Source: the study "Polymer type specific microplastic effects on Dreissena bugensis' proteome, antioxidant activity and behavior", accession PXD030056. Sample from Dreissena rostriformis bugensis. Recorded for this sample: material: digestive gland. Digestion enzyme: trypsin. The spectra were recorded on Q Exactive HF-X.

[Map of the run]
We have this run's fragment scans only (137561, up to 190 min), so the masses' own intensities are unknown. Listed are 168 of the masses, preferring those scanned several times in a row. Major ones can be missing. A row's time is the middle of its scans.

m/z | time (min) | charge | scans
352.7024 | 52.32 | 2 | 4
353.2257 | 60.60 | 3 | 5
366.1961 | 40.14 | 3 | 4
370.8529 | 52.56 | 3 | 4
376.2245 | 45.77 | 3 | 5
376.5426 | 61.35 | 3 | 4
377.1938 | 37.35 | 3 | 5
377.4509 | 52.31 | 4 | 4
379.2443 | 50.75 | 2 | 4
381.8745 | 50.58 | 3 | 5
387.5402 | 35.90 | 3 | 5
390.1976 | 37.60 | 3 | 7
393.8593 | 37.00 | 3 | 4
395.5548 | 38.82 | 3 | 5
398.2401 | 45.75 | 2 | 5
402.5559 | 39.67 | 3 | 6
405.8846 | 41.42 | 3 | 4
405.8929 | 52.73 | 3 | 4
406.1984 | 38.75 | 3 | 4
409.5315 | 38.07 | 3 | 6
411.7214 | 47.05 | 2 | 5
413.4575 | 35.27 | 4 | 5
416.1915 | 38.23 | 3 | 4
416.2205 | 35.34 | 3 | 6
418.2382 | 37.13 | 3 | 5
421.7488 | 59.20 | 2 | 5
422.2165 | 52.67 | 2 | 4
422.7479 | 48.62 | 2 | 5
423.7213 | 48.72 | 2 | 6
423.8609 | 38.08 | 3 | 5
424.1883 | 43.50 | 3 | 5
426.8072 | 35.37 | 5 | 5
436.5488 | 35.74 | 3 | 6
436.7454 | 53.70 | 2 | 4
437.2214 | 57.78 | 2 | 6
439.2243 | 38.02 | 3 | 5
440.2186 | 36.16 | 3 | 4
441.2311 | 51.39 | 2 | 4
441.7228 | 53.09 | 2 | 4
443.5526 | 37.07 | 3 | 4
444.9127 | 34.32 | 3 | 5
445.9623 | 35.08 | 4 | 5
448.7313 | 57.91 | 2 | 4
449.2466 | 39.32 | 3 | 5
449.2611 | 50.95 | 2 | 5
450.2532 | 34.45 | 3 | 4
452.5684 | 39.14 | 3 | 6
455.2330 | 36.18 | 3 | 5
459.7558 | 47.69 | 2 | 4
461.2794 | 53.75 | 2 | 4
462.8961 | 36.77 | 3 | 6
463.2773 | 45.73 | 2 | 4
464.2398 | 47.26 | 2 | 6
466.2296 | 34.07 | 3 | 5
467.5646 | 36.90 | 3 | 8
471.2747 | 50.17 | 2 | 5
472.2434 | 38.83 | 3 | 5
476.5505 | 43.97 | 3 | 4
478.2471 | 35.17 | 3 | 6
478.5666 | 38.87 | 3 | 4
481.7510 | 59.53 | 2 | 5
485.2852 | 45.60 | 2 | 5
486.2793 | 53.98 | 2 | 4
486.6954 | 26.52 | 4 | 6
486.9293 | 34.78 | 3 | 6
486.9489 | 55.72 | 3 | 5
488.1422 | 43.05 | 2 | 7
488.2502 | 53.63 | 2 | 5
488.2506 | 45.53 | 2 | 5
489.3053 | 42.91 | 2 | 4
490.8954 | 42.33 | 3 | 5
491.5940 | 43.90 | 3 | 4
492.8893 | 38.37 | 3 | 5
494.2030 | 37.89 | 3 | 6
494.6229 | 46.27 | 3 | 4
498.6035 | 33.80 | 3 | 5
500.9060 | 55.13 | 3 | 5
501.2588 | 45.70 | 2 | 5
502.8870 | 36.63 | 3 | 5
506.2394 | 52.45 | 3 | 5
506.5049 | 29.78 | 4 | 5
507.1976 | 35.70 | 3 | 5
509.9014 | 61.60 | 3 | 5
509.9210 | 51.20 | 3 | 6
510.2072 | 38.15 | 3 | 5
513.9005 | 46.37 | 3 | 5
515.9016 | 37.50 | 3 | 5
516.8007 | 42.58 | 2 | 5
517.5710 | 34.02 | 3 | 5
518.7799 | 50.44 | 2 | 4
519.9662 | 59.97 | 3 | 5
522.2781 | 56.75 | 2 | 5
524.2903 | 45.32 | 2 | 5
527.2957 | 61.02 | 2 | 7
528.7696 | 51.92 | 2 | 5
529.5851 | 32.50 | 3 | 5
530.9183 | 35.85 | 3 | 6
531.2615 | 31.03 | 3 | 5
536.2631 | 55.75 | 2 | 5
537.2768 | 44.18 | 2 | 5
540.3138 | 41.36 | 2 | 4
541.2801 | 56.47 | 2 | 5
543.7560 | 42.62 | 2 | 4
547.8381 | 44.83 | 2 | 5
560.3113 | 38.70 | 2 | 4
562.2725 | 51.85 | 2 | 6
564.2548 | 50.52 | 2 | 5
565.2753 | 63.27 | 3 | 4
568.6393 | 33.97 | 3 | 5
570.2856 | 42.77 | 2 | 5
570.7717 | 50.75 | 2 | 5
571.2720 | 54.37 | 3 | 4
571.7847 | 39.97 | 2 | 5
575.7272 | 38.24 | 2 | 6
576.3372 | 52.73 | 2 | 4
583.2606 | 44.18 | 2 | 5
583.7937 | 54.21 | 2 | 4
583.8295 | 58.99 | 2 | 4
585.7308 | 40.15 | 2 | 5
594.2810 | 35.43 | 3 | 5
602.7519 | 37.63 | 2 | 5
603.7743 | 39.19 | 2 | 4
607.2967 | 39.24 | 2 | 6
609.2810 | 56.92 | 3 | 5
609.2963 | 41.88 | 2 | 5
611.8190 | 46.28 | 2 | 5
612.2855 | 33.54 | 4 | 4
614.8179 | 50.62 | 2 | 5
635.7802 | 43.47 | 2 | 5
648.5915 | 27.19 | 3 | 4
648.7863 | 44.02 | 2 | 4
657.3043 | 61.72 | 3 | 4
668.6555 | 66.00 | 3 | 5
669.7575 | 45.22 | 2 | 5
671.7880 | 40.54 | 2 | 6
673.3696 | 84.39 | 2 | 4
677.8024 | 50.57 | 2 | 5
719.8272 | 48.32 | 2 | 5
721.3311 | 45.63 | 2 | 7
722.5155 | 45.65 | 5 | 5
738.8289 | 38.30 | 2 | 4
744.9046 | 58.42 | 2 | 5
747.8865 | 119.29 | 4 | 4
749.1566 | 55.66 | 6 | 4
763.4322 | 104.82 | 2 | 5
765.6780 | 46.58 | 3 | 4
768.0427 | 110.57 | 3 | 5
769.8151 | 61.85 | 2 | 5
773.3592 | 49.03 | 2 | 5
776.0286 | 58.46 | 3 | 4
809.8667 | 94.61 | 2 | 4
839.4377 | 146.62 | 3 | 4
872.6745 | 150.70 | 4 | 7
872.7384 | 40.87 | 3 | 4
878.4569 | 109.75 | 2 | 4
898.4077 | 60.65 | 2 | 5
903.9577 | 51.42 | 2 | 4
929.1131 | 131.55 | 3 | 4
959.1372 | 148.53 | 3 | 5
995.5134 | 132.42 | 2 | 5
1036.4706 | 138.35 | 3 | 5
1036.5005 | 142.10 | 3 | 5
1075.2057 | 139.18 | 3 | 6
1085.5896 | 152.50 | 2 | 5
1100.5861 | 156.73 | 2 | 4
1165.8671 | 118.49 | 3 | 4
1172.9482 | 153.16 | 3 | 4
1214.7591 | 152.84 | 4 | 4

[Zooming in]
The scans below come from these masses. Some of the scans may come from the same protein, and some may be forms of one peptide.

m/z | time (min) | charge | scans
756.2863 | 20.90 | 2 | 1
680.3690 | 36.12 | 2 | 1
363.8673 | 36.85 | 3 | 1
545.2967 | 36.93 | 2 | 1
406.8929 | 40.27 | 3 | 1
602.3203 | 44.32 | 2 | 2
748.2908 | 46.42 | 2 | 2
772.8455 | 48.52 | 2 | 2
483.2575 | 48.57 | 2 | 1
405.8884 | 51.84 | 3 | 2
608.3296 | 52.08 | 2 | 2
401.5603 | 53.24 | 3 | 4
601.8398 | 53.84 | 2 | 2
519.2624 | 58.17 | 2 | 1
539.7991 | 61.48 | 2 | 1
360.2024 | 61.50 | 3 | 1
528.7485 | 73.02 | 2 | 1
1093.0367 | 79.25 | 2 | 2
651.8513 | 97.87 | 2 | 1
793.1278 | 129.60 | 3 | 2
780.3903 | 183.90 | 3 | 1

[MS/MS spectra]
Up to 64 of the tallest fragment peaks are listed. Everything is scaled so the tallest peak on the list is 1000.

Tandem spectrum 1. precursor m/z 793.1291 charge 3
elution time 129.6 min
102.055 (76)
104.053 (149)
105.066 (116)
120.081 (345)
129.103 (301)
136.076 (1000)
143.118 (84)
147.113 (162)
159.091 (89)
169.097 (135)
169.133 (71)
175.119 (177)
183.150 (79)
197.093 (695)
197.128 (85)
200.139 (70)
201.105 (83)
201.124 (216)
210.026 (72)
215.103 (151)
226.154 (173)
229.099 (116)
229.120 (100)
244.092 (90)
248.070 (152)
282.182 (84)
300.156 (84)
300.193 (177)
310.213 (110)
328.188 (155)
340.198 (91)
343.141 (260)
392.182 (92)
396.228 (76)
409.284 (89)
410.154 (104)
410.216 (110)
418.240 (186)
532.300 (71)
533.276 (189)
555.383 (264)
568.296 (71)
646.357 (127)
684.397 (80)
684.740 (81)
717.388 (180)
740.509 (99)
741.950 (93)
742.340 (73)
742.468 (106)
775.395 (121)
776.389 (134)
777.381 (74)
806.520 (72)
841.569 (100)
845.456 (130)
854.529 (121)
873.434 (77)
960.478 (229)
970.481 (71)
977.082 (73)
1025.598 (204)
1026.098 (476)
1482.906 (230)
Peak labels:
- 147.113: y1 +K
- 555.383: y5
- 740.509: y7 +GK
- 1482.906: y14
- 741.950: y14(2+)
- 854.529: y16(2+) +PK
- 977.082: y18(2+) +MN
- 1025.598: y19(2+) +P
- 215.103: b2 +[+42.0106]-TA
- 328.188: b3 +L
- 129.103: y1-H2O
- 197.093: b2-H2O
- 300.193: a3
- 282.182: internal-ALP
- 310.213: internal-PVL
- 340.198: internal-NPK
- 343.141: internal-PMN
- 104.053: immonium M
- 120.081: immonium F
- 1026.098: y19(2+) 13C
First choice: [+42.0106]-TALPMNPKPFLNGLTGKPVLVK (probable, 90%)
Source protein: Sm protein F (DPMN_004107, A0A9D4MS20, Dreissena polymorpha)

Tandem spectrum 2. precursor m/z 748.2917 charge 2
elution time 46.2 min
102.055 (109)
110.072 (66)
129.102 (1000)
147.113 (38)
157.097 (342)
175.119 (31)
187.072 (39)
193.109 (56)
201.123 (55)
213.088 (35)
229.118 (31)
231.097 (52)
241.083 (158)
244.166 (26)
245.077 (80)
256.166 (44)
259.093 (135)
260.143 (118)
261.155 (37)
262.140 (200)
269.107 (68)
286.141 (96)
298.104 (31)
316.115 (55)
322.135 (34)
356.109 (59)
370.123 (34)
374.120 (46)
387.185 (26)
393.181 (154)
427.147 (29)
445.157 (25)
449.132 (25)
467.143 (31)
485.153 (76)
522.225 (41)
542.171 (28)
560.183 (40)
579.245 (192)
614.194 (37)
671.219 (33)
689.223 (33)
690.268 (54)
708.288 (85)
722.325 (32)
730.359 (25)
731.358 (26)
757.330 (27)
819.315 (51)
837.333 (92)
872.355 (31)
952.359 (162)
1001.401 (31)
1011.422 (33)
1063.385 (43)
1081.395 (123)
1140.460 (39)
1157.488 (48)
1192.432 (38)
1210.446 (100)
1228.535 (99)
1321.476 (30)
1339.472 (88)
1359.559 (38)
Peak labels:
- 262.140: y2 +KD
- 393.181: y3 +M
- 522.225: y4 +E
- 579.245: y5 +G
- 708.288: y6 +E
- 837.333: y7 +E
- 952.359: y8 +D
- 1081.395: y9 +E
- 1210.446: y10 +E
- 157.097: b2 +GV
- 286.141: b3 +E
- 819.315: y7-H2O
- 1063.385: y9-H2O
- 1192.432: y10-H2O
- 1321.476: y11-H2O
- 129.102: a2
- 187.072: internal-EG
- 201.123: internal-VE-CO
- 229.118: internal-VE
- 231.097: internal-EE-CO
- 241.083: internal-EE-H2O
- 245.077: internal-ED
- 259.093: internal-EE
- 260.143: internal-MK
- 298.104: internal-EEG-H2O
- 316.115: internal-EEG
- 356.109: internal-EED-H2O
- 374.120: internal-EED
- 445.157: internal-EEGE
- 102.055: immonium E
First choice: GVEEEDEEGEMKD (secure, 99%)
Source protein: Sm protein F (DPMN_004107, A0A9D4MS20, Dreissena polymorpha)

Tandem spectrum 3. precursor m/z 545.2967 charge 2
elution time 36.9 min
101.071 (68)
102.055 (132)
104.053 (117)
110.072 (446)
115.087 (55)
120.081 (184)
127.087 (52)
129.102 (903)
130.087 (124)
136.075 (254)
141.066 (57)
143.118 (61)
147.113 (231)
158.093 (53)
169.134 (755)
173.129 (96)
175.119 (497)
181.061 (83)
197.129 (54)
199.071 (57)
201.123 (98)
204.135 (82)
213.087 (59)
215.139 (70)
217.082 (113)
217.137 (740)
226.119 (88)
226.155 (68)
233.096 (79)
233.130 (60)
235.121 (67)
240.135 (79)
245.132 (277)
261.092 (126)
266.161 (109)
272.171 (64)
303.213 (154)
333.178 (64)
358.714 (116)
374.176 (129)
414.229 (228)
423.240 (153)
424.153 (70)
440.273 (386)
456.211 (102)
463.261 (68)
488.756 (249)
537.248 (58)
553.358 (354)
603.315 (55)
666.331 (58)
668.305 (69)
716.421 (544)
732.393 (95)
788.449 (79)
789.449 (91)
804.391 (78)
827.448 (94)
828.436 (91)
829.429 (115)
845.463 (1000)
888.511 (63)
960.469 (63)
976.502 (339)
Peak labels:
- 175.119: y1 +R
- 303.213: y2 +K
- 440.273: y3 +H
- 553.358: y4 +I
- 716.421: y5 +Y
- 358.714: y5(2+)
- 845.463: y6 +E
- 423.240: y6(2+)
- 976.502: y7 +M
- 488.756: y7(2+)
- 245.132: b2 +LM
- 374.176: b3 +E
- 158.093: y1-NH3
- 827.448: y6-H2O
- 828.436: y6-NH3
- 414.229: y6-H2O(2+)
- 217.137: a2
- 233.096: internal-ME-CO
- 261.092: internal-ME
- 266.161: internal-HK
- 424.153: internal-MEY
- 102.055: immonium E
- 104.053: immonium M
- 110.072: immonium H
- 136.075: immonium Y
First choice: LMEYIHKR (secure, 99%)
Source protein: Ribosomal protein L19 (DPMN_022613, A0A9D4NQE4, Dreissena polymorpha)

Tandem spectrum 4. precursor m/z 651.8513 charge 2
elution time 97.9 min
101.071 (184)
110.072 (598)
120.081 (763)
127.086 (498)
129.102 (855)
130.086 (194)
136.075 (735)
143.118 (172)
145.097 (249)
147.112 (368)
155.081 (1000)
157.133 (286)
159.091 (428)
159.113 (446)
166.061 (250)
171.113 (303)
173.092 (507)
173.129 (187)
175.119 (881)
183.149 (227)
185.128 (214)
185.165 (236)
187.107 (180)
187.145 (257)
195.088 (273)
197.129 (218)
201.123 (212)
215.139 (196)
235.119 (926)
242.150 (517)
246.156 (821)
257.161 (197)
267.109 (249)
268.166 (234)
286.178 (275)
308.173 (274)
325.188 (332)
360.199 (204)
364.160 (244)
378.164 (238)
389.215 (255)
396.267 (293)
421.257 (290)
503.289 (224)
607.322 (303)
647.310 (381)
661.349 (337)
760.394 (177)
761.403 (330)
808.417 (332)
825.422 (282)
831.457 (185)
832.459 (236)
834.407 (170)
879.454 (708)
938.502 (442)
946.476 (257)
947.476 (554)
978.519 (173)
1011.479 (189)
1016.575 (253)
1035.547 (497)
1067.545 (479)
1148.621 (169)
Peak labels:
- 147.112: y1 +K
- 503.289: y4 +NEL
- 661.349: y6 +SA
- 808.417: y7 +F
- 879.454: y8 +A
- 978.519: y9 +V
- 1035.547: y10 +G
- 1148.621: y11 +L
- 155.081: b2 +GP
- 268.166: b3 +L
- 325.188: b4 +G
- 129.102: y1-H2O
- 130.086: y1-NH3
- 127.086: a2
- 120.081: immonium F
First choice: GPLGVAFSANELK (probable, 90%)
Source protein: Centromere/kinetochore protein zw10 (DPMN_009191, A0A9D4N0T0, Dreissena polymorpha)

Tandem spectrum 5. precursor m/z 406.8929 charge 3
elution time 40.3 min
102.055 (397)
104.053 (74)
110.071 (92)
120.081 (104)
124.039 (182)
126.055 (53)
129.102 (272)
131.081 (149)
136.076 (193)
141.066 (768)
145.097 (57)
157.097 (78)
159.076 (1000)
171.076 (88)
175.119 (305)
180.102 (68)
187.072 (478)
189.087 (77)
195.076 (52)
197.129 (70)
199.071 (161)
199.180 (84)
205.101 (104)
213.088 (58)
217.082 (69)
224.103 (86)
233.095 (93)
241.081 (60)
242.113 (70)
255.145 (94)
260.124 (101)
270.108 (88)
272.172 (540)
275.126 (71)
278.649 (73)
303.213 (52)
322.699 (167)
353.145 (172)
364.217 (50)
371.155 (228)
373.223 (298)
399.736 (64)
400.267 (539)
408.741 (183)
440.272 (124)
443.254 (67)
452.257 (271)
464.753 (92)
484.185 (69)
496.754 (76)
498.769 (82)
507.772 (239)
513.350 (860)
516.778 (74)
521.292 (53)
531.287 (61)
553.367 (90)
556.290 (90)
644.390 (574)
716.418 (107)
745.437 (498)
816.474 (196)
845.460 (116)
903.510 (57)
Compared with scan 3, this peptide measures about 129.08 Da heavier. Recurring here: scan 3's y1, y2, y3, y5 and y6.
Peak labels:
- 175.119: y1 +R
- 303.213: y2 +K
- 440.272: y3 +H
- 716.418: y5 +YI
- 845.460: y6 +E
- 496.754: y7(2+) +M[+15.9949]
- 464.753: y7-CH4SO(2+)
- 199.180: a2
- 102.055: immonium E
- 104.053: immonium M
- 110.071: immonium H
- 136.076: immonium Y
First choice: ILM[+15.9949]EYIHKR (probable, 90%)
Source protein: Ribosomal protein L19 (DPMN_022613, A0A9D4NQE4, Dreissena polymorpha)

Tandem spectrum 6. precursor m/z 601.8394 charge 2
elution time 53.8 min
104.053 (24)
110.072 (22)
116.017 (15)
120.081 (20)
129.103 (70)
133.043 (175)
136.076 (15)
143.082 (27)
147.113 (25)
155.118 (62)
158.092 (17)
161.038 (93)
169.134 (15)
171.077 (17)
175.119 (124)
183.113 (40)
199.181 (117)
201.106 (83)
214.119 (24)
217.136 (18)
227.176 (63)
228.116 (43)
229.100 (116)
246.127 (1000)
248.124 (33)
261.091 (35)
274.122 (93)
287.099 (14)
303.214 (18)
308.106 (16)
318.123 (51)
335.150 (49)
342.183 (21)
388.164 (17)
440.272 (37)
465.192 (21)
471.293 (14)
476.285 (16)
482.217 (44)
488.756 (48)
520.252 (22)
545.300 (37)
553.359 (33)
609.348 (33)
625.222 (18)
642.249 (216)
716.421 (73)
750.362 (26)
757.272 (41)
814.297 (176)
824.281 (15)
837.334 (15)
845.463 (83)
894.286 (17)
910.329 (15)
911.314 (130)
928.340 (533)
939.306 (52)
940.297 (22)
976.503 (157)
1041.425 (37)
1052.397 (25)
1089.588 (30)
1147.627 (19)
Compared with scan 5, this peptide measures about 15.99 Da lighter. Recurring here: that scan's y1, y2, y3, y5 and y6. Shifted by that mass, divided by the ion's charge: that scan's y7(2+) to 488.756.
Peak labels:
- 175.119: y1 +R
- 303.214: y2 +K
- 440.272: y3 +H
- 553.359: y4 +I
- 716.421: y5 +Y
- 845.463: y6 +E
- 976.503: y7 +M
- 488.756: y7(2+)
- 1089.588: y8 +L
- 545.300: y8(2+)
- 227.176: b2 +IL
- 158.092: y1-NH3
- 199.181: a2
- 104.053: immonium M
- 110.072: immonium H
- 136.076: immonium Y
First choice: ILMEYIHKR (secure, 99%)
Source protein: Ribosomal protein L19 (DPMN_022613, A0A9D4NQE4, Dreissena polymorpha)

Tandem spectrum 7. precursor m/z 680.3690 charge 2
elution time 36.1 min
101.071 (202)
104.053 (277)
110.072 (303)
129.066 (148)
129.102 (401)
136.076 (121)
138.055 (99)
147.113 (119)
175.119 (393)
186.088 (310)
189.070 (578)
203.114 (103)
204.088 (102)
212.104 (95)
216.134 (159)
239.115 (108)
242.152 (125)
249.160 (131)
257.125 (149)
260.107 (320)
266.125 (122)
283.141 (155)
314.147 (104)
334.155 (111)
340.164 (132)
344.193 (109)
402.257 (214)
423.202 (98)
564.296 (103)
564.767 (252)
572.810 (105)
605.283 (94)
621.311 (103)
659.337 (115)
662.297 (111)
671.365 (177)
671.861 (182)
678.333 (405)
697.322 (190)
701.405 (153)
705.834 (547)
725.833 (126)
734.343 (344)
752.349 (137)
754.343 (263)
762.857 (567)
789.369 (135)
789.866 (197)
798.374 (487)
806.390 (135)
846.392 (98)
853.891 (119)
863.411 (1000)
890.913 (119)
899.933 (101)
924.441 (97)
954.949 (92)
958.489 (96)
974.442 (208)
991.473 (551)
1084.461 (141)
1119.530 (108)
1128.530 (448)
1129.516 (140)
Peak labels:
- 175.119: y1 +R
- 402.257: y3 +AR
- 701.405: y6 +IAD
- 572.810: y10(2+)
- 216.134: b2 +SK
- 344.193: b3 +Q
- 659.337: b6 +LSD
- 958.489: b9 +IAD
- 564.296: y10-NH3(2+)
- 671.365: parent-H2O(2+)
- 671.861: parent-NH3(2+)
- 101.071: immonium Q
First choice: SKQLSDIADARR (probable, 90%)
Source protein: Ribosomal protein L19 (DPMN_022613, A0A9D4NQE4, Dreissena polymorpha)

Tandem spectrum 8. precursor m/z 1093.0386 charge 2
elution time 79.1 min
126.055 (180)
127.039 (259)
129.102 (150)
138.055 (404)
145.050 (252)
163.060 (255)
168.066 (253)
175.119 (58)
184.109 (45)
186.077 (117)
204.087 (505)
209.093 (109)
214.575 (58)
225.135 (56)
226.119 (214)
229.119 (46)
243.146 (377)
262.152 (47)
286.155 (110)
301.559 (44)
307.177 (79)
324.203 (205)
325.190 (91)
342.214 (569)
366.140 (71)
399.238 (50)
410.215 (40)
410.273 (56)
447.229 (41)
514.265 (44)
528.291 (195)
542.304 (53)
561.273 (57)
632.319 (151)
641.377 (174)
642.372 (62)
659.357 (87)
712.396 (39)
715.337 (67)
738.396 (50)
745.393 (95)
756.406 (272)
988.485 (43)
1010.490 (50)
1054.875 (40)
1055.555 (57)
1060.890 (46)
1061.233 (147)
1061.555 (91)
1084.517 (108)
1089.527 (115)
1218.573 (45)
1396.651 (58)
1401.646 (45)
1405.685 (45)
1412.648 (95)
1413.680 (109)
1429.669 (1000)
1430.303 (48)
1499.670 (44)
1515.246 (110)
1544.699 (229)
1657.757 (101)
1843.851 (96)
Peak labels:
- 175.119: y1 +R
- 262.152: y2 +S
- 447.229: y4 +AN
- 561.273: y5 +N
- 632.319: y6 +A
- 745.393: y7 +I
- 988.485: y9 +NE
- 1089.527: y10 +T
- 1218.573: y11 +E
- 1429.669: y13 +PN
- 715.337: y13(2+)
- 1544.699: y14 +D
- 1657.757: y15 +L
- 1843.851: y16 +W
- 243.146: b2 +NK
- 342.214: b3 +V
- 528.291: b4 +W
- 641.377: b5 +L
- 756.406: b6 +D
- 1412.648: y13-NH3
- 225.135: b2-H2O
- 226.119: b2-NH3
- 324.203: b3-H2O
- 325.190: b3-NH3
- 738.396: b6-H2O
- 1084.517: parent-NH3(2+)
- 229.119: internal-LD
- 286.155: internal-VW
- 399.238: internal-VWL
- 514.265: internal-VWLD
First choice: NKVWLDPNETNEIANANSR (secure, 99%)
Source protein: Ribosomal protein L19 (DPMN_022613, A0A9D4NQE4, Dreissena polymorpha)

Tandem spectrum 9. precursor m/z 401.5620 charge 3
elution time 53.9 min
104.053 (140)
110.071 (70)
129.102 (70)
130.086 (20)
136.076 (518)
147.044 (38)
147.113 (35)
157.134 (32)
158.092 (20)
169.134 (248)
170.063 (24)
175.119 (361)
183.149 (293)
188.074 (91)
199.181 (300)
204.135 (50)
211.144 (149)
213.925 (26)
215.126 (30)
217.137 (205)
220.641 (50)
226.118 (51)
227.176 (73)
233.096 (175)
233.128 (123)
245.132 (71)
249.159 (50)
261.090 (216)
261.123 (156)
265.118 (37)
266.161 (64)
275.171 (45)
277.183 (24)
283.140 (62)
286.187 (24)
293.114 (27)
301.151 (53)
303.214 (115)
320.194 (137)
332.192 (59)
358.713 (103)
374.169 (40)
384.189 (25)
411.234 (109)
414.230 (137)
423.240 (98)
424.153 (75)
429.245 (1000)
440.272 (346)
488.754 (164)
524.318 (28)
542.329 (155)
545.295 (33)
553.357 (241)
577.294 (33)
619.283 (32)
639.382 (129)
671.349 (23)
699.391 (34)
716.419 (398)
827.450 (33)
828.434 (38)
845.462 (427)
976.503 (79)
The same neutral mass as scan 6, in a different charge state and at about the same time. Recurring here: scan 6's y2, y3, y4, y5, y6, y7, y7(2+) and y8(2+).
Peak labels:
- 175.119: y1 +R
- 303.214: y2 +K
- 440.272: y3 +H
- 220.641: y3(2+)
- 553.357: y4 +I
- 277.183: y4(2+)
- 716.419: y5 +Y
- 358.713: y5(2+)
- 845.462: y6 +E
- 976.503: y7 +M
- 488.754: y7(2+)
- 545.295: y8(2+) +L
- 227.176: b2 +IL
- 158.092: y1-NH3
- 286.187: y2-NH3
- 699.391: y5-NH3
- 827.450: y6-H2O
- 828.434: y6-NH3
- 414.230: y6-H2O(2+)
- 199.181: a2
- 217.137: internal-LM-CO
- 233.096: internal-ME-CO
- 245.132: internal-LM
- 261.090: internal-ME
- 265.118: internal-EY-CO
- 266.161: internal-HK
- 293.114: internal-EY
- 424.153: internal-MEY
- 104.053: immonium M
- 110.071: immonium H
- 136.076: immonium Y
First choice: ILMEYIHKR (secure, 99%)
Source protein: Ribosomal protein L19 (DPMN_022613, A0A9D4NQE4, Dreissena polymorpha)

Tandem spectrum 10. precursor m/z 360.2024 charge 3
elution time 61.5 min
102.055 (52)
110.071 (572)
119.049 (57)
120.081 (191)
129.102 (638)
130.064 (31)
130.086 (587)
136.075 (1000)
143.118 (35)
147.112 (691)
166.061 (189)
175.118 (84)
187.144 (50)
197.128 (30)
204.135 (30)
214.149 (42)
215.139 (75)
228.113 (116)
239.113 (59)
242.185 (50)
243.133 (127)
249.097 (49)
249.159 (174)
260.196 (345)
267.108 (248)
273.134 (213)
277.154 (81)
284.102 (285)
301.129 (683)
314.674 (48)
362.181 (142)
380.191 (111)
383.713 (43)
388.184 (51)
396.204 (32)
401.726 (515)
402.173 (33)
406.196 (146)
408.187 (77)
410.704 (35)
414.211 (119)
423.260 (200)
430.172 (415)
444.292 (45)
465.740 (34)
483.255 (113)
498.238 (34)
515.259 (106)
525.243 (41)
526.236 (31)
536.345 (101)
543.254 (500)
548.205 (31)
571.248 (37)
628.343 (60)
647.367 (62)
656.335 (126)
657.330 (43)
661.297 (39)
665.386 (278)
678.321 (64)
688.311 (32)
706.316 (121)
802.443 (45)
Peak labels:
- 147.112: y1 +K
- 260.196: y2 +L
- 423.260: y3 +Y
- 536.345: y4 +L
- 665.386: y5 +E
- 802.443: y6 +H
- 401.726: y6(2+)
- 483.255: y7(2+) +Y
- 277.154: b2 +LY
- 414.211: b3 +H
- 543.254: b4 +E
- 656.335: b5 +L
- 129.102: y1-H2O
- 130.086: y1-NH3
- 242.185: y2-H2O
- 396.204: b3-H2O
- 525.243: b4-H2O
- 249.159: a2
- 515.259: a4
- 628.343: a5
- 215.139: internal-EL-CO
- 239.113: internal-HE-CO
- 243.133: internal-EL
- 249.097: internal-HE-H2O
- 267.108: internal-HE
- 273.134: internal-YH-CO
- 301.129: internal-YH
- 362.181: internal-HEL-H2O
- 380.191: internal-HEL
- 388.184: internal-ELY-H2O
- 406.196: internal-ELY
- 430.172: internal-YHE
- 102.055: immonium E
- 110.071: immonium H
- 136.075: immonium Y
First choice: LYHELYLK (secure, 99%)
Source protein: Ribosomal protein L19 (DPMN_022613, A0A9D4NQE4, Dreissena polymorpha)

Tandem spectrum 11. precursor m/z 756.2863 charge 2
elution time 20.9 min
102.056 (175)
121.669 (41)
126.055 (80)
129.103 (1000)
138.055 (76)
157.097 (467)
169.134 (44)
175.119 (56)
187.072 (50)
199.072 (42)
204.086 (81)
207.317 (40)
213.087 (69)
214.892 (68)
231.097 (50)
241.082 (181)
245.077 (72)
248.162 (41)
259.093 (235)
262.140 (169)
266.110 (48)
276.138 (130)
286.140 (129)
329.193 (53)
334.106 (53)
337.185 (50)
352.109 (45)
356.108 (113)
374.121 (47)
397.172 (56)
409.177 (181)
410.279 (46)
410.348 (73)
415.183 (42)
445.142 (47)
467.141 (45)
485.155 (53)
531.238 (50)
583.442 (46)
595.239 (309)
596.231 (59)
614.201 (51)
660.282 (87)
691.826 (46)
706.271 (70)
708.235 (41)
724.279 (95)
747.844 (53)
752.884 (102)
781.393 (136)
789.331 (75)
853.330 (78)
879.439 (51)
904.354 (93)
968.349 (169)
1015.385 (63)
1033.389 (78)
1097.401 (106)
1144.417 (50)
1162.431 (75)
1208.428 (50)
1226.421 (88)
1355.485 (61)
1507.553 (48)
Compared with scan 2, the neutral mass is about 15.99 Da heavier. Recurring here: that scan's b2, b3 and y2. Shifted by that mass: that scan's y3 to 409.177, y5 to 595.239, y6 to 724.279, y7 to 853.330, y8 to 968.349.
Peak labels:
- 262.140: y2 +KD
- 409.177: y3 +M[+15.9949]
- 595.239: y5 +GE
- 724.279: y6 +E
- 853.330: y7 +E
- 968.349: y8 +D
- 1097.401: y9 +E
- 1226.421: y10 +E
- 1355.485: y11 +E
- 157.097: b2 +GV
- 286.140: b3 +E
- 415.183: b4 +E
- 531.238: y5-CH4SO
- 660.282: y6-CH4SO
- 706.271: y6-H2O
- 789.331: y7-CH4SO
- 904.354: y8-CH4SO
- 1208.428: y10-H2O
- 397.172: b4-H2O
- 129.103: a2
- 187.072: internal-EG
- 231.097: internal-EE-CO
- 241.082: internal-EE-H2O
- 245.077: internal-ED
- 259.093: internal-EE
- 276.138: internal-M[+15.9949]K
- 334.106: internal-GEM[+15.9949]
- 356.108: internal-EED-H2O
- 374.121: internal-EED
- 102.056: immonium E
First choice: GVEEEDEEGEM[+15.9949]KD (secure, 99%)
Source protein: Sm protein F (DPMN_004107, A0A9D4MS20, Dreissena polymorpha)

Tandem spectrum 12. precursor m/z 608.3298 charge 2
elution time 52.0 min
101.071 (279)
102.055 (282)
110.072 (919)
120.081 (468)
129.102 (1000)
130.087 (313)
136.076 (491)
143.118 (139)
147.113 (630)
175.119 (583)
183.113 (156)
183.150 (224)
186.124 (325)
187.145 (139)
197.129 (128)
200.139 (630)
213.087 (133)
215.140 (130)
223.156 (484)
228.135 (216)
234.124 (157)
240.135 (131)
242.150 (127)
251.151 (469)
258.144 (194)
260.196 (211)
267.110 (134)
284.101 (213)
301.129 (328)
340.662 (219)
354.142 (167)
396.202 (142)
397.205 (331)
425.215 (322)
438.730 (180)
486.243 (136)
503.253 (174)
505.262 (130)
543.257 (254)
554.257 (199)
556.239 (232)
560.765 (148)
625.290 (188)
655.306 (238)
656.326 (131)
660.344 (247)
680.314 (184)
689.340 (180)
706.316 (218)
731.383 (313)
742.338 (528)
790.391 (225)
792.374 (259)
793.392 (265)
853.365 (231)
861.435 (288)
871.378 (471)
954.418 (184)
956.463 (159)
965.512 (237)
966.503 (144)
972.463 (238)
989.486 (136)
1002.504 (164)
Relative to scan 10, this peptide measures about 137.06 Da heavier. Shared peaks include scan 10's y1 and y2. Moved by the same mass: scan 10's b4 to 680.314 (b5 here), b5 to 793.392 (b6 here).
Peak labels:
- 147.113: y1 +K
- 260.196: y2 +L
- 965.512: y7
- 251.151: b2 +HL
- 680.314: b5 +YHE
- 340.662: b5(2+)
- 793.392: b6 +L
- 397.205: b6(2+)
- 956.463: b7 +Y
- 129.102: y1-H2O
- 130.087: y1-NH3
- 396.202: b3-H2O
- 223.156: a2
- 543.257: internal-LYHE
- 102.055: immonium E
- 110.072: immonium H
- 136.076: immonium Y
First choice: HLYHELYLK (secure, 99%)
Source protein: Ribosomal protein L19 (DPMN_022613, A0A9D4NQE4, Dreissena polymorpha)

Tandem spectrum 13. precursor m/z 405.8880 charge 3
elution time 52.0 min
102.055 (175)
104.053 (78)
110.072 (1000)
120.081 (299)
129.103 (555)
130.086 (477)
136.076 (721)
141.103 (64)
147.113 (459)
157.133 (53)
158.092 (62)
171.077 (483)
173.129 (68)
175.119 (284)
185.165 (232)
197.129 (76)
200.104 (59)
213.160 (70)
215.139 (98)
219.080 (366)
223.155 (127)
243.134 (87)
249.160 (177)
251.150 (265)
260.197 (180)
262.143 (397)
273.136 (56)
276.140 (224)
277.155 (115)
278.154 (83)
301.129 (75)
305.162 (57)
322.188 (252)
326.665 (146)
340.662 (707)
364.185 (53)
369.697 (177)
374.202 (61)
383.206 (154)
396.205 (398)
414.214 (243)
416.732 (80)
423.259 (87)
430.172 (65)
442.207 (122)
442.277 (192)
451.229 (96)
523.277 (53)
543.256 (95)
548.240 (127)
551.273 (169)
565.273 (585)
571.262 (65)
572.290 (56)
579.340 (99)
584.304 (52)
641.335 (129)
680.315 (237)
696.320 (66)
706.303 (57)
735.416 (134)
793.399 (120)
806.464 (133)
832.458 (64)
The same neutral mass as scan 12, in a different charge state and at about the same time. Recurring here: that scan's b2, b5, b5(2+), b6, y1 and y2.
Peak labels:
- 147.113: y1 +K
- 260.197: y2 +L
- 423.259: y3 +Y
- 251.150: b2 +HL
- 414.214: b3 +Y
- 551.273: b4 +H
- 276.140: b4(2+)
- 680.315: b5 +E
- 340.662: b5(2+)
- 793.399: b6 +L
- 129.103: y1-H2O
- 130.086: y1-NH3
- 396.205: b3-H2O
- 223.155: a2
- 523.277: a4
- 215.139: internal-EL-CO
- 243.134: internal-EL
- 249.160: internal-LY-CO
- 273.136: internal-YH-CO
- 277.155: internal-LY
- 301.129: internal-YH
- 430.172: internal-YHE
- 543.256: internal-LYHE
- 102.055: immonium E
- 110.072: immonium H
- 136.076: immonium Y
First choice: HLYHELYLK (secure, 99%)
Source protein: Ribosomal protein L19 (DPMN_022613, A0A9D4NQE4, Dreissena polymorpha)

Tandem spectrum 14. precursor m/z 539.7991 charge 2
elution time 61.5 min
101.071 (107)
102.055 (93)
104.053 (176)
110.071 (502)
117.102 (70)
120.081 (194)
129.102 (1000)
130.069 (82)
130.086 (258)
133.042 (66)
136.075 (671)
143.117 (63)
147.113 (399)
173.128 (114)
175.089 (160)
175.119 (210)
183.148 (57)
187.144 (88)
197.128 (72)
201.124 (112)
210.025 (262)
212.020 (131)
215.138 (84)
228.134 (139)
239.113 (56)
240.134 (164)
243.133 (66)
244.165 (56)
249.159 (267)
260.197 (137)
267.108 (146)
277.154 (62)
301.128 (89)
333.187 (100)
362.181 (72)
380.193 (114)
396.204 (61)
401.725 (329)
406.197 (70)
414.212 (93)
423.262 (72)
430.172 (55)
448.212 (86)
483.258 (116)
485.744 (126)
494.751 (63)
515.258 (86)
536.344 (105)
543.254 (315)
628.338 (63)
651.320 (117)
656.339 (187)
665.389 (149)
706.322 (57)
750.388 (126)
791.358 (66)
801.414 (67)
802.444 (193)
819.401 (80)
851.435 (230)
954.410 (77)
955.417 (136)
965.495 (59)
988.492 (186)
Same neutral mass as scan 10, at another charge and at about the same time. Shared peaks include that scan's y1, y2, y3, y4, y5, y6, y6(2+) and y7(2+).
Peak labels:
- 147.113: y1 +K
- 260.197: y2 +L
- 423.262: y3 +Y
- 536.344: y4 +L
- 665.389: y5 +E
- 802.444: y6 +H
- 401.725: y6(2+)
- 483.258: y7(2+) +Y
- 277.154: b2 +LY
- 414.212: b3 +H
- 543.254: b4 +E
- 656.339: b5 +L
- 819.401: b6 +Y
- 129.102: y1-H2O
- 130.086: y1-NH3
- 396.204: b3-H2O
- 249.159: a2
- 515.258: a4
- 215.138: internal-EL-CO
- 239.113: internal-HE-CO
- 243.133: internal-EL
- 267.108: internal-HE
- 301.128: internal-YH
- 362.181: internal-HEL-H2O
- 380.193: internal-HEL
- 406.197: internal-ELY
- 430.172: internal-YHE
- 102.055: immonium E
- 110.071: immonium H
- 136.075: immonium Y
First choice: LYHELYLK (secure, 99%)
Source protein: Ribosomal protein L19 (DPMN_022613, A0A9D4NQE4, Dreissena polymorpha)

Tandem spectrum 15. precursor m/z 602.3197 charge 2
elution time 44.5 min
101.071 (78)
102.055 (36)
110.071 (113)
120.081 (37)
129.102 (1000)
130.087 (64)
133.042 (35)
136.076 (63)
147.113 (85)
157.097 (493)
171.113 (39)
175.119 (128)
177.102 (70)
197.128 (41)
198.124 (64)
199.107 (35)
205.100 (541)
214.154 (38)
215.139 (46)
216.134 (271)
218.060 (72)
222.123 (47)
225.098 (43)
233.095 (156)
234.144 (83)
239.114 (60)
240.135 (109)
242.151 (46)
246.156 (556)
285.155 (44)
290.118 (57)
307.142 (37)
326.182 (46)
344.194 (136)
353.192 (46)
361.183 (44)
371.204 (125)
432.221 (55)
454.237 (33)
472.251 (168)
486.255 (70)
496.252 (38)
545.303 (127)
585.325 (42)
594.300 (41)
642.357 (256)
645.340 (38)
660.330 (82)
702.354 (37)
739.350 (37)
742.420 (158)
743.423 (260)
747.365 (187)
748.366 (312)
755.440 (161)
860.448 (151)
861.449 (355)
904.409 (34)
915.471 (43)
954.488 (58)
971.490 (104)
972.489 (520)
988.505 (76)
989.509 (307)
Compared with scan 7, this peptide measures about 156.10 Da lighter. Shared peaks include that scan's b2, b3 and y1. Shifted by that mass: scan 7's y3 to 246.156 (y2 here), y6 to 545.303 (y5 here).
Peak labels:
- 175.119: y1 +R
- 246.156: y2 +A
- 361.183: y3 +D
- 432.221: y4 +A
- 545.303: y5 +I
- 660.330: y6 +D
- 747.365: y7 +S
- 860.448: y8 +L
- 988.505: y9 +Q
- 216.134: b2 +SK
- 344.194: b3 +Q
- 198.124: b2-H2O
- 199.107: b2-NH3
- 326.182: b3-H2O
- 101.071: immonium Q
First choice: SKQLSDIADAR (secure, 99%)
Source protein: Ribosomal protein L19 (DPMN_022613, A0A9D4NQE4, Dreissena polymorpha)

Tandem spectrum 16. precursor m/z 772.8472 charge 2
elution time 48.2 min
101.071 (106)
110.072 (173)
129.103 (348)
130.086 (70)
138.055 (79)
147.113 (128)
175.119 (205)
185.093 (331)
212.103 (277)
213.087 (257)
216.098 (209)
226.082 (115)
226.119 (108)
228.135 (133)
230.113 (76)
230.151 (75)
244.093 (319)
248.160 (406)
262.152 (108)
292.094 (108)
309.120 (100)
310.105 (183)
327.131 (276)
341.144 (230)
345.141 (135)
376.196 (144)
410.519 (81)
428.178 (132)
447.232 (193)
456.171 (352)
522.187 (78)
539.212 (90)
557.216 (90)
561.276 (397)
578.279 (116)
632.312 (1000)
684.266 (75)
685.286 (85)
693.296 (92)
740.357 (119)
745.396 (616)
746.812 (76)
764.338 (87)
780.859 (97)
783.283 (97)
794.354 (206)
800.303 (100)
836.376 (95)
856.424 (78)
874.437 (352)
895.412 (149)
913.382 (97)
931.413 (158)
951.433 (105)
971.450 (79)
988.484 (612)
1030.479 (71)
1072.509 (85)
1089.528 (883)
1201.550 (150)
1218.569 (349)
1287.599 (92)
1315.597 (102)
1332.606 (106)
Relative to scan 8, this peptide measures about 640.38 Da lighter. The peaks in common include scan 8's y2, y4, y5, y6, y7, y9, y10 and y11.
Peak labels:
- 175.119: y1 +R
- 262.152: y2 +S
- 376.196: y3 +N
- 447.232: y4 +A
- 561.276: y5 +N
- 632.312: y6 +A
- 745.396: y7 +I
- 874.437: y8 +E
- 988.484: y9 +N
- 1089.528: y10 +T
- 1218.569: y11 +E
- 1332.606: y12 +N
- 213.087: b2 +DP
- 327.131: b3 +N
- 456.171: b4 +E
- 557.216: b5 +T
- 800.303: b7 +NE
- 913.382: b8 +I
- 856.424: y8-H2O
- 971.450: y9-NH3
- 1072.509: y10-NH3
- 1201.550: y11-NH3
- 1315.597: y12-NH3
- 309.120: b3-H2O
- 310.105: b3-NH3
- 539.212: b5-H2O
- 783.283: b7-NH3
- 185.093: a2
- 428.178: a4
- 764.338: parent-NH3(2+)
- 212.103: internal-PN
- 216.098: internal-TN
- 226.082: internal-NE-H2O
- 244.093: internal-NE
- 341.144: internal-PNE
- 345.141: internal-NET
First choice: DPNETNEIANANSR (secure, 99%)
Source protein: Ribosomal protein L19 (DPMN_022613, A0A9D4NQE4, Dreissena polymorpha)

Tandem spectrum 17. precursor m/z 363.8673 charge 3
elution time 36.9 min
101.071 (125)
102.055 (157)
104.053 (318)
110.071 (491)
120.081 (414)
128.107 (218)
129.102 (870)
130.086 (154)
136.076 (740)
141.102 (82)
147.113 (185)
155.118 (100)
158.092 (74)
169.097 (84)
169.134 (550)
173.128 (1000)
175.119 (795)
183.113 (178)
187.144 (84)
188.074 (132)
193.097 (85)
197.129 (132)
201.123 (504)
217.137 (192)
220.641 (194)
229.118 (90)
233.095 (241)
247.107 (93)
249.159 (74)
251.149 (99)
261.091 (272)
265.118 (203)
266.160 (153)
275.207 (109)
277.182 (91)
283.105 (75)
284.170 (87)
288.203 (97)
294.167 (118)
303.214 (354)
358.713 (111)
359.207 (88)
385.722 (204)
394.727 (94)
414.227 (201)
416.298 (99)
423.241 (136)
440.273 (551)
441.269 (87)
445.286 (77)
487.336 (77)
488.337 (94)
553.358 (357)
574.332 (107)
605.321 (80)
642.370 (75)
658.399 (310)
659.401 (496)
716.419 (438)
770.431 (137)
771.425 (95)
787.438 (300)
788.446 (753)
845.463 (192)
Same neutral mass as scan 3, at another charge and at about the same time. Recurring here: that scan's y1, y2, y3, y4, y5, y5(2+) and y6.
Peak labels:
- 175.119: y1 +R
- 303.214: y2 +K
- 440.273: y3 +H
- 220.641: y3(2+)
- 553.358: y4 +I
- 277.182: y4(2+)
- 716.419: y5 +Y
- 358.713: y5(2+)
- 845.463: y6 +E
- 158.092: y1-NH3
- 414.227: y6-H2O(2+)
- 217.137: a2
- 102.055: immonium E
- 104.053: immonium M
- 110.071: immonium H
- 136.076: immonium Y
First choice: LMEYIHKR (secure, 99%)
Source protein: Ribosomal protein L19 (DPMN_022613, A0A9D4NQE4, Dreissena polymorpha)

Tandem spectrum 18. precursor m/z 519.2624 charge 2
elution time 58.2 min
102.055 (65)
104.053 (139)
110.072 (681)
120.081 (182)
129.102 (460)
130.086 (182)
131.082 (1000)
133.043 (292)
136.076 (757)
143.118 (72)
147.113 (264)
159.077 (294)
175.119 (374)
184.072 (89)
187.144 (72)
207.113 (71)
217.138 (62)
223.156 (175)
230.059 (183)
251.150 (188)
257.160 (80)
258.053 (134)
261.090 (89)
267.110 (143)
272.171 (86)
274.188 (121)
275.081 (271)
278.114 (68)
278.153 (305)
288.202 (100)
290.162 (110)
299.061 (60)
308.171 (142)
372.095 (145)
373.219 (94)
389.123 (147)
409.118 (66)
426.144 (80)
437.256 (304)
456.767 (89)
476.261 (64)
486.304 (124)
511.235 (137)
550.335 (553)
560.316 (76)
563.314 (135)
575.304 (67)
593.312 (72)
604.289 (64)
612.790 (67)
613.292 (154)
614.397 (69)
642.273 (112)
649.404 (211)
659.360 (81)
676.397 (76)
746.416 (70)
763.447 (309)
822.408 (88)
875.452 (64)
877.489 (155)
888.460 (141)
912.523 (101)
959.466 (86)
Peak labels:
- 175.119: y1 +R
- 274.188: y2 +V
- 550.335: y4 +LY
- 649.404: y5 +V
- 763.447: y6 +N
- 877.489: y7 +N
- 275.081: b2 +C[+57.0215]N
- 389.123: b3 +N
- 257.160: y2-NH3
- 746.416: y6-NH3
- 258.053: b2-NH3
- 372.095: b3-NH3
- 133.043: a1
- 136.076: immonium Y
First choice: C[+57.0215]NNVLYVR (secure, 99%)
Source protein: Sm protein F (DPMN_004107, A0A9D4MS20, Dreissena polymorpha)

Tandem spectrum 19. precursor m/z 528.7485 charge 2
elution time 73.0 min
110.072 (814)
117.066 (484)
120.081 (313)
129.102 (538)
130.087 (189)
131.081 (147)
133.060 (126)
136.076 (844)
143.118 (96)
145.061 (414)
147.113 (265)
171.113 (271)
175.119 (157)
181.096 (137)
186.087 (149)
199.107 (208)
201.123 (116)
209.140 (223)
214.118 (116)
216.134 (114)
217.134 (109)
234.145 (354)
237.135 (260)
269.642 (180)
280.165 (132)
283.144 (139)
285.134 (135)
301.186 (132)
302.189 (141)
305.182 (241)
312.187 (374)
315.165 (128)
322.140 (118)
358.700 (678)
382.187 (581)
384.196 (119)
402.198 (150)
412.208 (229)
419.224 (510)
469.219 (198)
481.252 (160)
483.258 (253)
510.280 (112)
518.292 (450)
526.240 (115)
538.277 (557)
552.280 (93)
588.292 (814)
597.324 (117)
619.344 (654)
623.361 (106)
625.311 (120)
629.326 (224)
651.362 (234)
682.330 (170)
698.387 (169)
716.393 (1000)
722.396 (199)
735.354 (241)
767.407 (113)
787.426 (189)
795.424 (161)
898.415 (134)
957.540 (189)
Peak labels: -
First choice: unidentified

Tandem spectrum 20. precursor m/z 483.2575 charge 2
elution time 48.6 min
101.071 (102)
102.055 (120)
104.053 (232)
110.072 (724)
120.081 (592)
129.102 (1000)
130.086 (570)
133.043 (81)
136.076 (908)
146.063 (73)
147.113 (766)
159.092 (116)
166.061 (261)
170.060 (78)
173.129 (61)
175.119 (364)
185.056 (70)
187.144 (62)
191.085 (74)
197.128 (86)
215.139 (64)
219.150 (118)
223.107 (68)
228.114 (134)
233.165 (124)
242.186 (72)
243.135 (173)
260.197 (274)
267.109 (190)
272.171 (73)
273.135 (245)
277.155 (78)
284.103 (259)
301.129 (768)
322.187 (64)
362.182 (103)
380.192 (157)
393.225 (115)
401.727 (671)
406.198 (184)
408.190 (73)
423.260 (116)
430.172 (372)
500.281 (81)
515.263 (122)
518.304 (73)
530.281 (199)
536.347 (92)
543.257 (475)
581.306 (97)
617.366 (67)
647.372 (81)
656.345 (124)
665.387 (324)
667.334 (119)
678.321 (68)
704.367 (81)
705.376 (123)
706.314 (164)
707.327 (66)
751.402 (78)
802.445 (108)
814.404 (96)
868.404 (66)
Against scan 14, this peptide measures about 113.08 Da lighter. The peaks in common include that scan's y1, y2, y3, y4, y5, y6 and y6(2+). Moved by the same mass: that scan's b3 to 301.129 (b2 here), b4 to 430.172 (b3 here), b5 to 543.257 (b4 here), b6 to 706.314 (b5 here).
Peak labels:
- 147.113: y1 +K
- 260.197: y2 +L
- 423.260: y3 +Y
- 536.347: y4 +L
- 665.387: y5 +E
- 802.445: y6 +H
- 401.727: y6(2+)
- 301.129: b2 +YH
- 430.172: b3 +E
- 543.257: b4 +L
- 706.314: b5 +Y
- 129.102: y1-H2O
- 130.086: y1-NH3
- 242.186: y2-H2O
- 647.372: y5-H2O
- 273.135: a2
- 515.263: a4
- 678.321: a5
- 215.139: internal-EL-CO
- 243.135: internal-EL
- 267.109: internal-HE
- 277.155: internal-LY
- 362.182: internal-HEL-H2O
- 380.192: internal-HEL
- 406.198: internal-ELY
- 102.055: immonium E
- 110.072: immonium H
- 136.076: immonium Y
First choice: YHELYLK (secure, 99%)
Source protein: Ribosomal protein L19 (DPMN_022613, A0A9D4NQE4, Dreissena polymorpha)

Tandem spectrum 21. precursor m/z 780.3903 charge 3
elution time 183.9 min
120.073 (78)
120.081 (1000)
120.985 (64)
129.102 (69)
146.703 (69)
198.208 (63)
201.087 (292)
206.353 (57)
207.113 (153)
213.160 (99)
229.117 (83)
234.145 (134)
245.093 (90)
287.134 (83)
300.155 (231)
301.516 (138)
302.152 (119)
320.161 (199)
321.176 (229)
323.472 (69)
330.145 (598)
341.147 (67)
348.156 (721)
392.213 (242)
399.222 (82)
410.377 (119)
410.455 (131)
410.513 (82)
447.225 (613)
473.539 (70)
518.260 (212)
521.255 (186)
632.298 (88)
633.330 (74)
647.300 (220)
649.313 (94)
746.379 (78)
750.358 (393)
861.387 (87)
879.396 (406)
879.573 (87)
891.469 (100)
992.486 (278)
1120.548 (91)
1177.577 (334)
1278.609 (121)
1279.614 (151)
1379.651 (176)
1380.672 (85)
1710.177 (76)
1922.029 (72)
Peak labels:
- 234.145: y2 +SK
- 321.176: y3 +S
- 392.213: y4 +A
- 521.255: y5 +E
- 649.313: y6 +Q
- 750.358: y7 +T
- 879.396: y8 +E
- 992.486: y9 +L
- 1120.548: y10 +Q
- 1177.577: y11 +G
- 1278.609: y12 +T
- 1379.651: y13 +T
- 201.087: b2 +[+42.0106]-AS
- 348.156: b3 +F
- 447.225: b4 +V
- 518.260: b5 +A
- 647.300: b6 +E
- 746.379: b7 +V
- 129.102: y1-H2O
- 632.298: y6-NH3
- 861.387: y8-H2O
- 330.145: b3-H2O
- 320.161: a3
- 213.160: internal-VL
- 229.117: internal-EV
- 287.134: internal-TGQ
- 300.155: internal-VAE
- 399.222: internal-VAEV
- 120.081: immonium F
- 1279.614: y12 13C
First choice: [+42.0106]-ASFVAEVLTTTGQLETQEASSK (secure, 99%)
Source protein: Centromere/kinetochore protein zw10 (DPMN_009191, A0A9D4N0T0, Dreissena polymorpha)

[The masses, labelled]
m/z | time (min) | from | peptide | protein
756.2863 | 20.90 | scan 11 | GVEEEDEEGEM[+15.9949]KD | Sm protein F (A0A9D4MS20)
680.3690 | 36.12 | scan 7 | SKQLSDIADARR | Ribosomal protein L19 (A0A9D4NQE4)
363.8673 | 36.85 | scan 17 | LMEYIHKR | Ribosomal protein L19 (A0A9D4NQE4)
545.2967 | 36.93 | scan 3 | LMEYIHKR | Ribosomal protein L19 (A0A9D4NQE4)
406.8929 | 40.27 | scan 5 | ILM[+15.9949]EYIHKR | Ribosomal protein L19 (A0A9D4NQE4)
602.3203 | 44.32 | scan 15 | SKQLSDIADAR | Ribosomal protein L19 (A0A9D4NQE4)
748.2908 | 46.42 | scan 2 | GVEEEDEEGEMKD | Sm protein F (A0A9D4MS20)
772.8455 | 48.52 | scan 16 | DPNETNEIANANSR | Ribosomal protein L19 (A0A9D4NQE4)
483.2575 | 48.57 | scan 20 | YHELYLK | Ribosomal protein L19 (A0A9D4NQE4)
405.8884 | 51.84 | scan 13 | HLYHELYLK | Ribosomal protein L19 (A0A9D4NQE4)
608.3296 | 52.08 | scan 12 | HLYHELYLK | Ribosomal protein L19 (A0A9D4NQE4)
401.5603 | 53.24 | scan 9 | ILMEYIHKR | Ribosomal protein L19 (A0A9D4NQE4)
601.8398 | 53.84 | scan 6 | ILMEYIHKR | Ribosomal protein L19 (A0A9D4NQE4)
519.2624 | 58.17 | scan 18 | C[+57.0215]NNVLYVR | Sm protein F (A0A9D4MS20)
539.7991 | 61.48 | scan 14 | LYHELYLK | Ribosomal protein L19 (A0A9D4NQE4)
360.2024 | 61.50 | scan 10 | LYHELYLK | Ribosomal protein L19 (A0A9D4NQE4)
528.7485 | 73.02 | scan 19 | unknown | -
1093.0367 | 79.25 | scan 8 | NKVWLDPNETNEIANANSR | Ribosomal protein L19 (A0A9D4NQE4)
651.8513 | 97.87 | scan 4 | GPLGVAFSANELK | Centromere/kinetochore protein zw10 (A0A9D4N0T0)
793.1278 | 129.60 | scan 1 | [+42.0106]-TALPMNPKPFLNGLTGKPVLVK | Sm protein F (A0A9D4MS20)
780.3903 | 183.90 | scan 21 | [+42.0106]-ASFVAEVLTTTGQLETQEASSK | Centromere/kinetochore protein zw10 (A0A9D4N0T0)

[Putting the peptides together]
- Scans 1, 2, 11 and 18: 3 peptides of Sm protein F (DPMN_004107, A0A9D4MS20, Dreissena polymorpha). These scans cover residues 2-23 and 67-87 of its 87 residues.
- Scans 3, 5, 6, 7, 8, 9, 10, 12, 13, 14, 15, 16, 17 and 20: 9 peptides of Ribosomal protein L19 (DPMN_022613, A0A9D4NQE4, Dreissena polymorpha). These scans cover residues 20-38, 118-126, 137-145 and 152-163 of its 195 residues.
- Scans 4 and 21: 2 peptides of Centromere/kinetochore protein zw10 (DPMN_009191, A0A9D4N0T0, Dreissena polymorpha). These scans cover residues 2-23 and 731-743 of its 764 residues.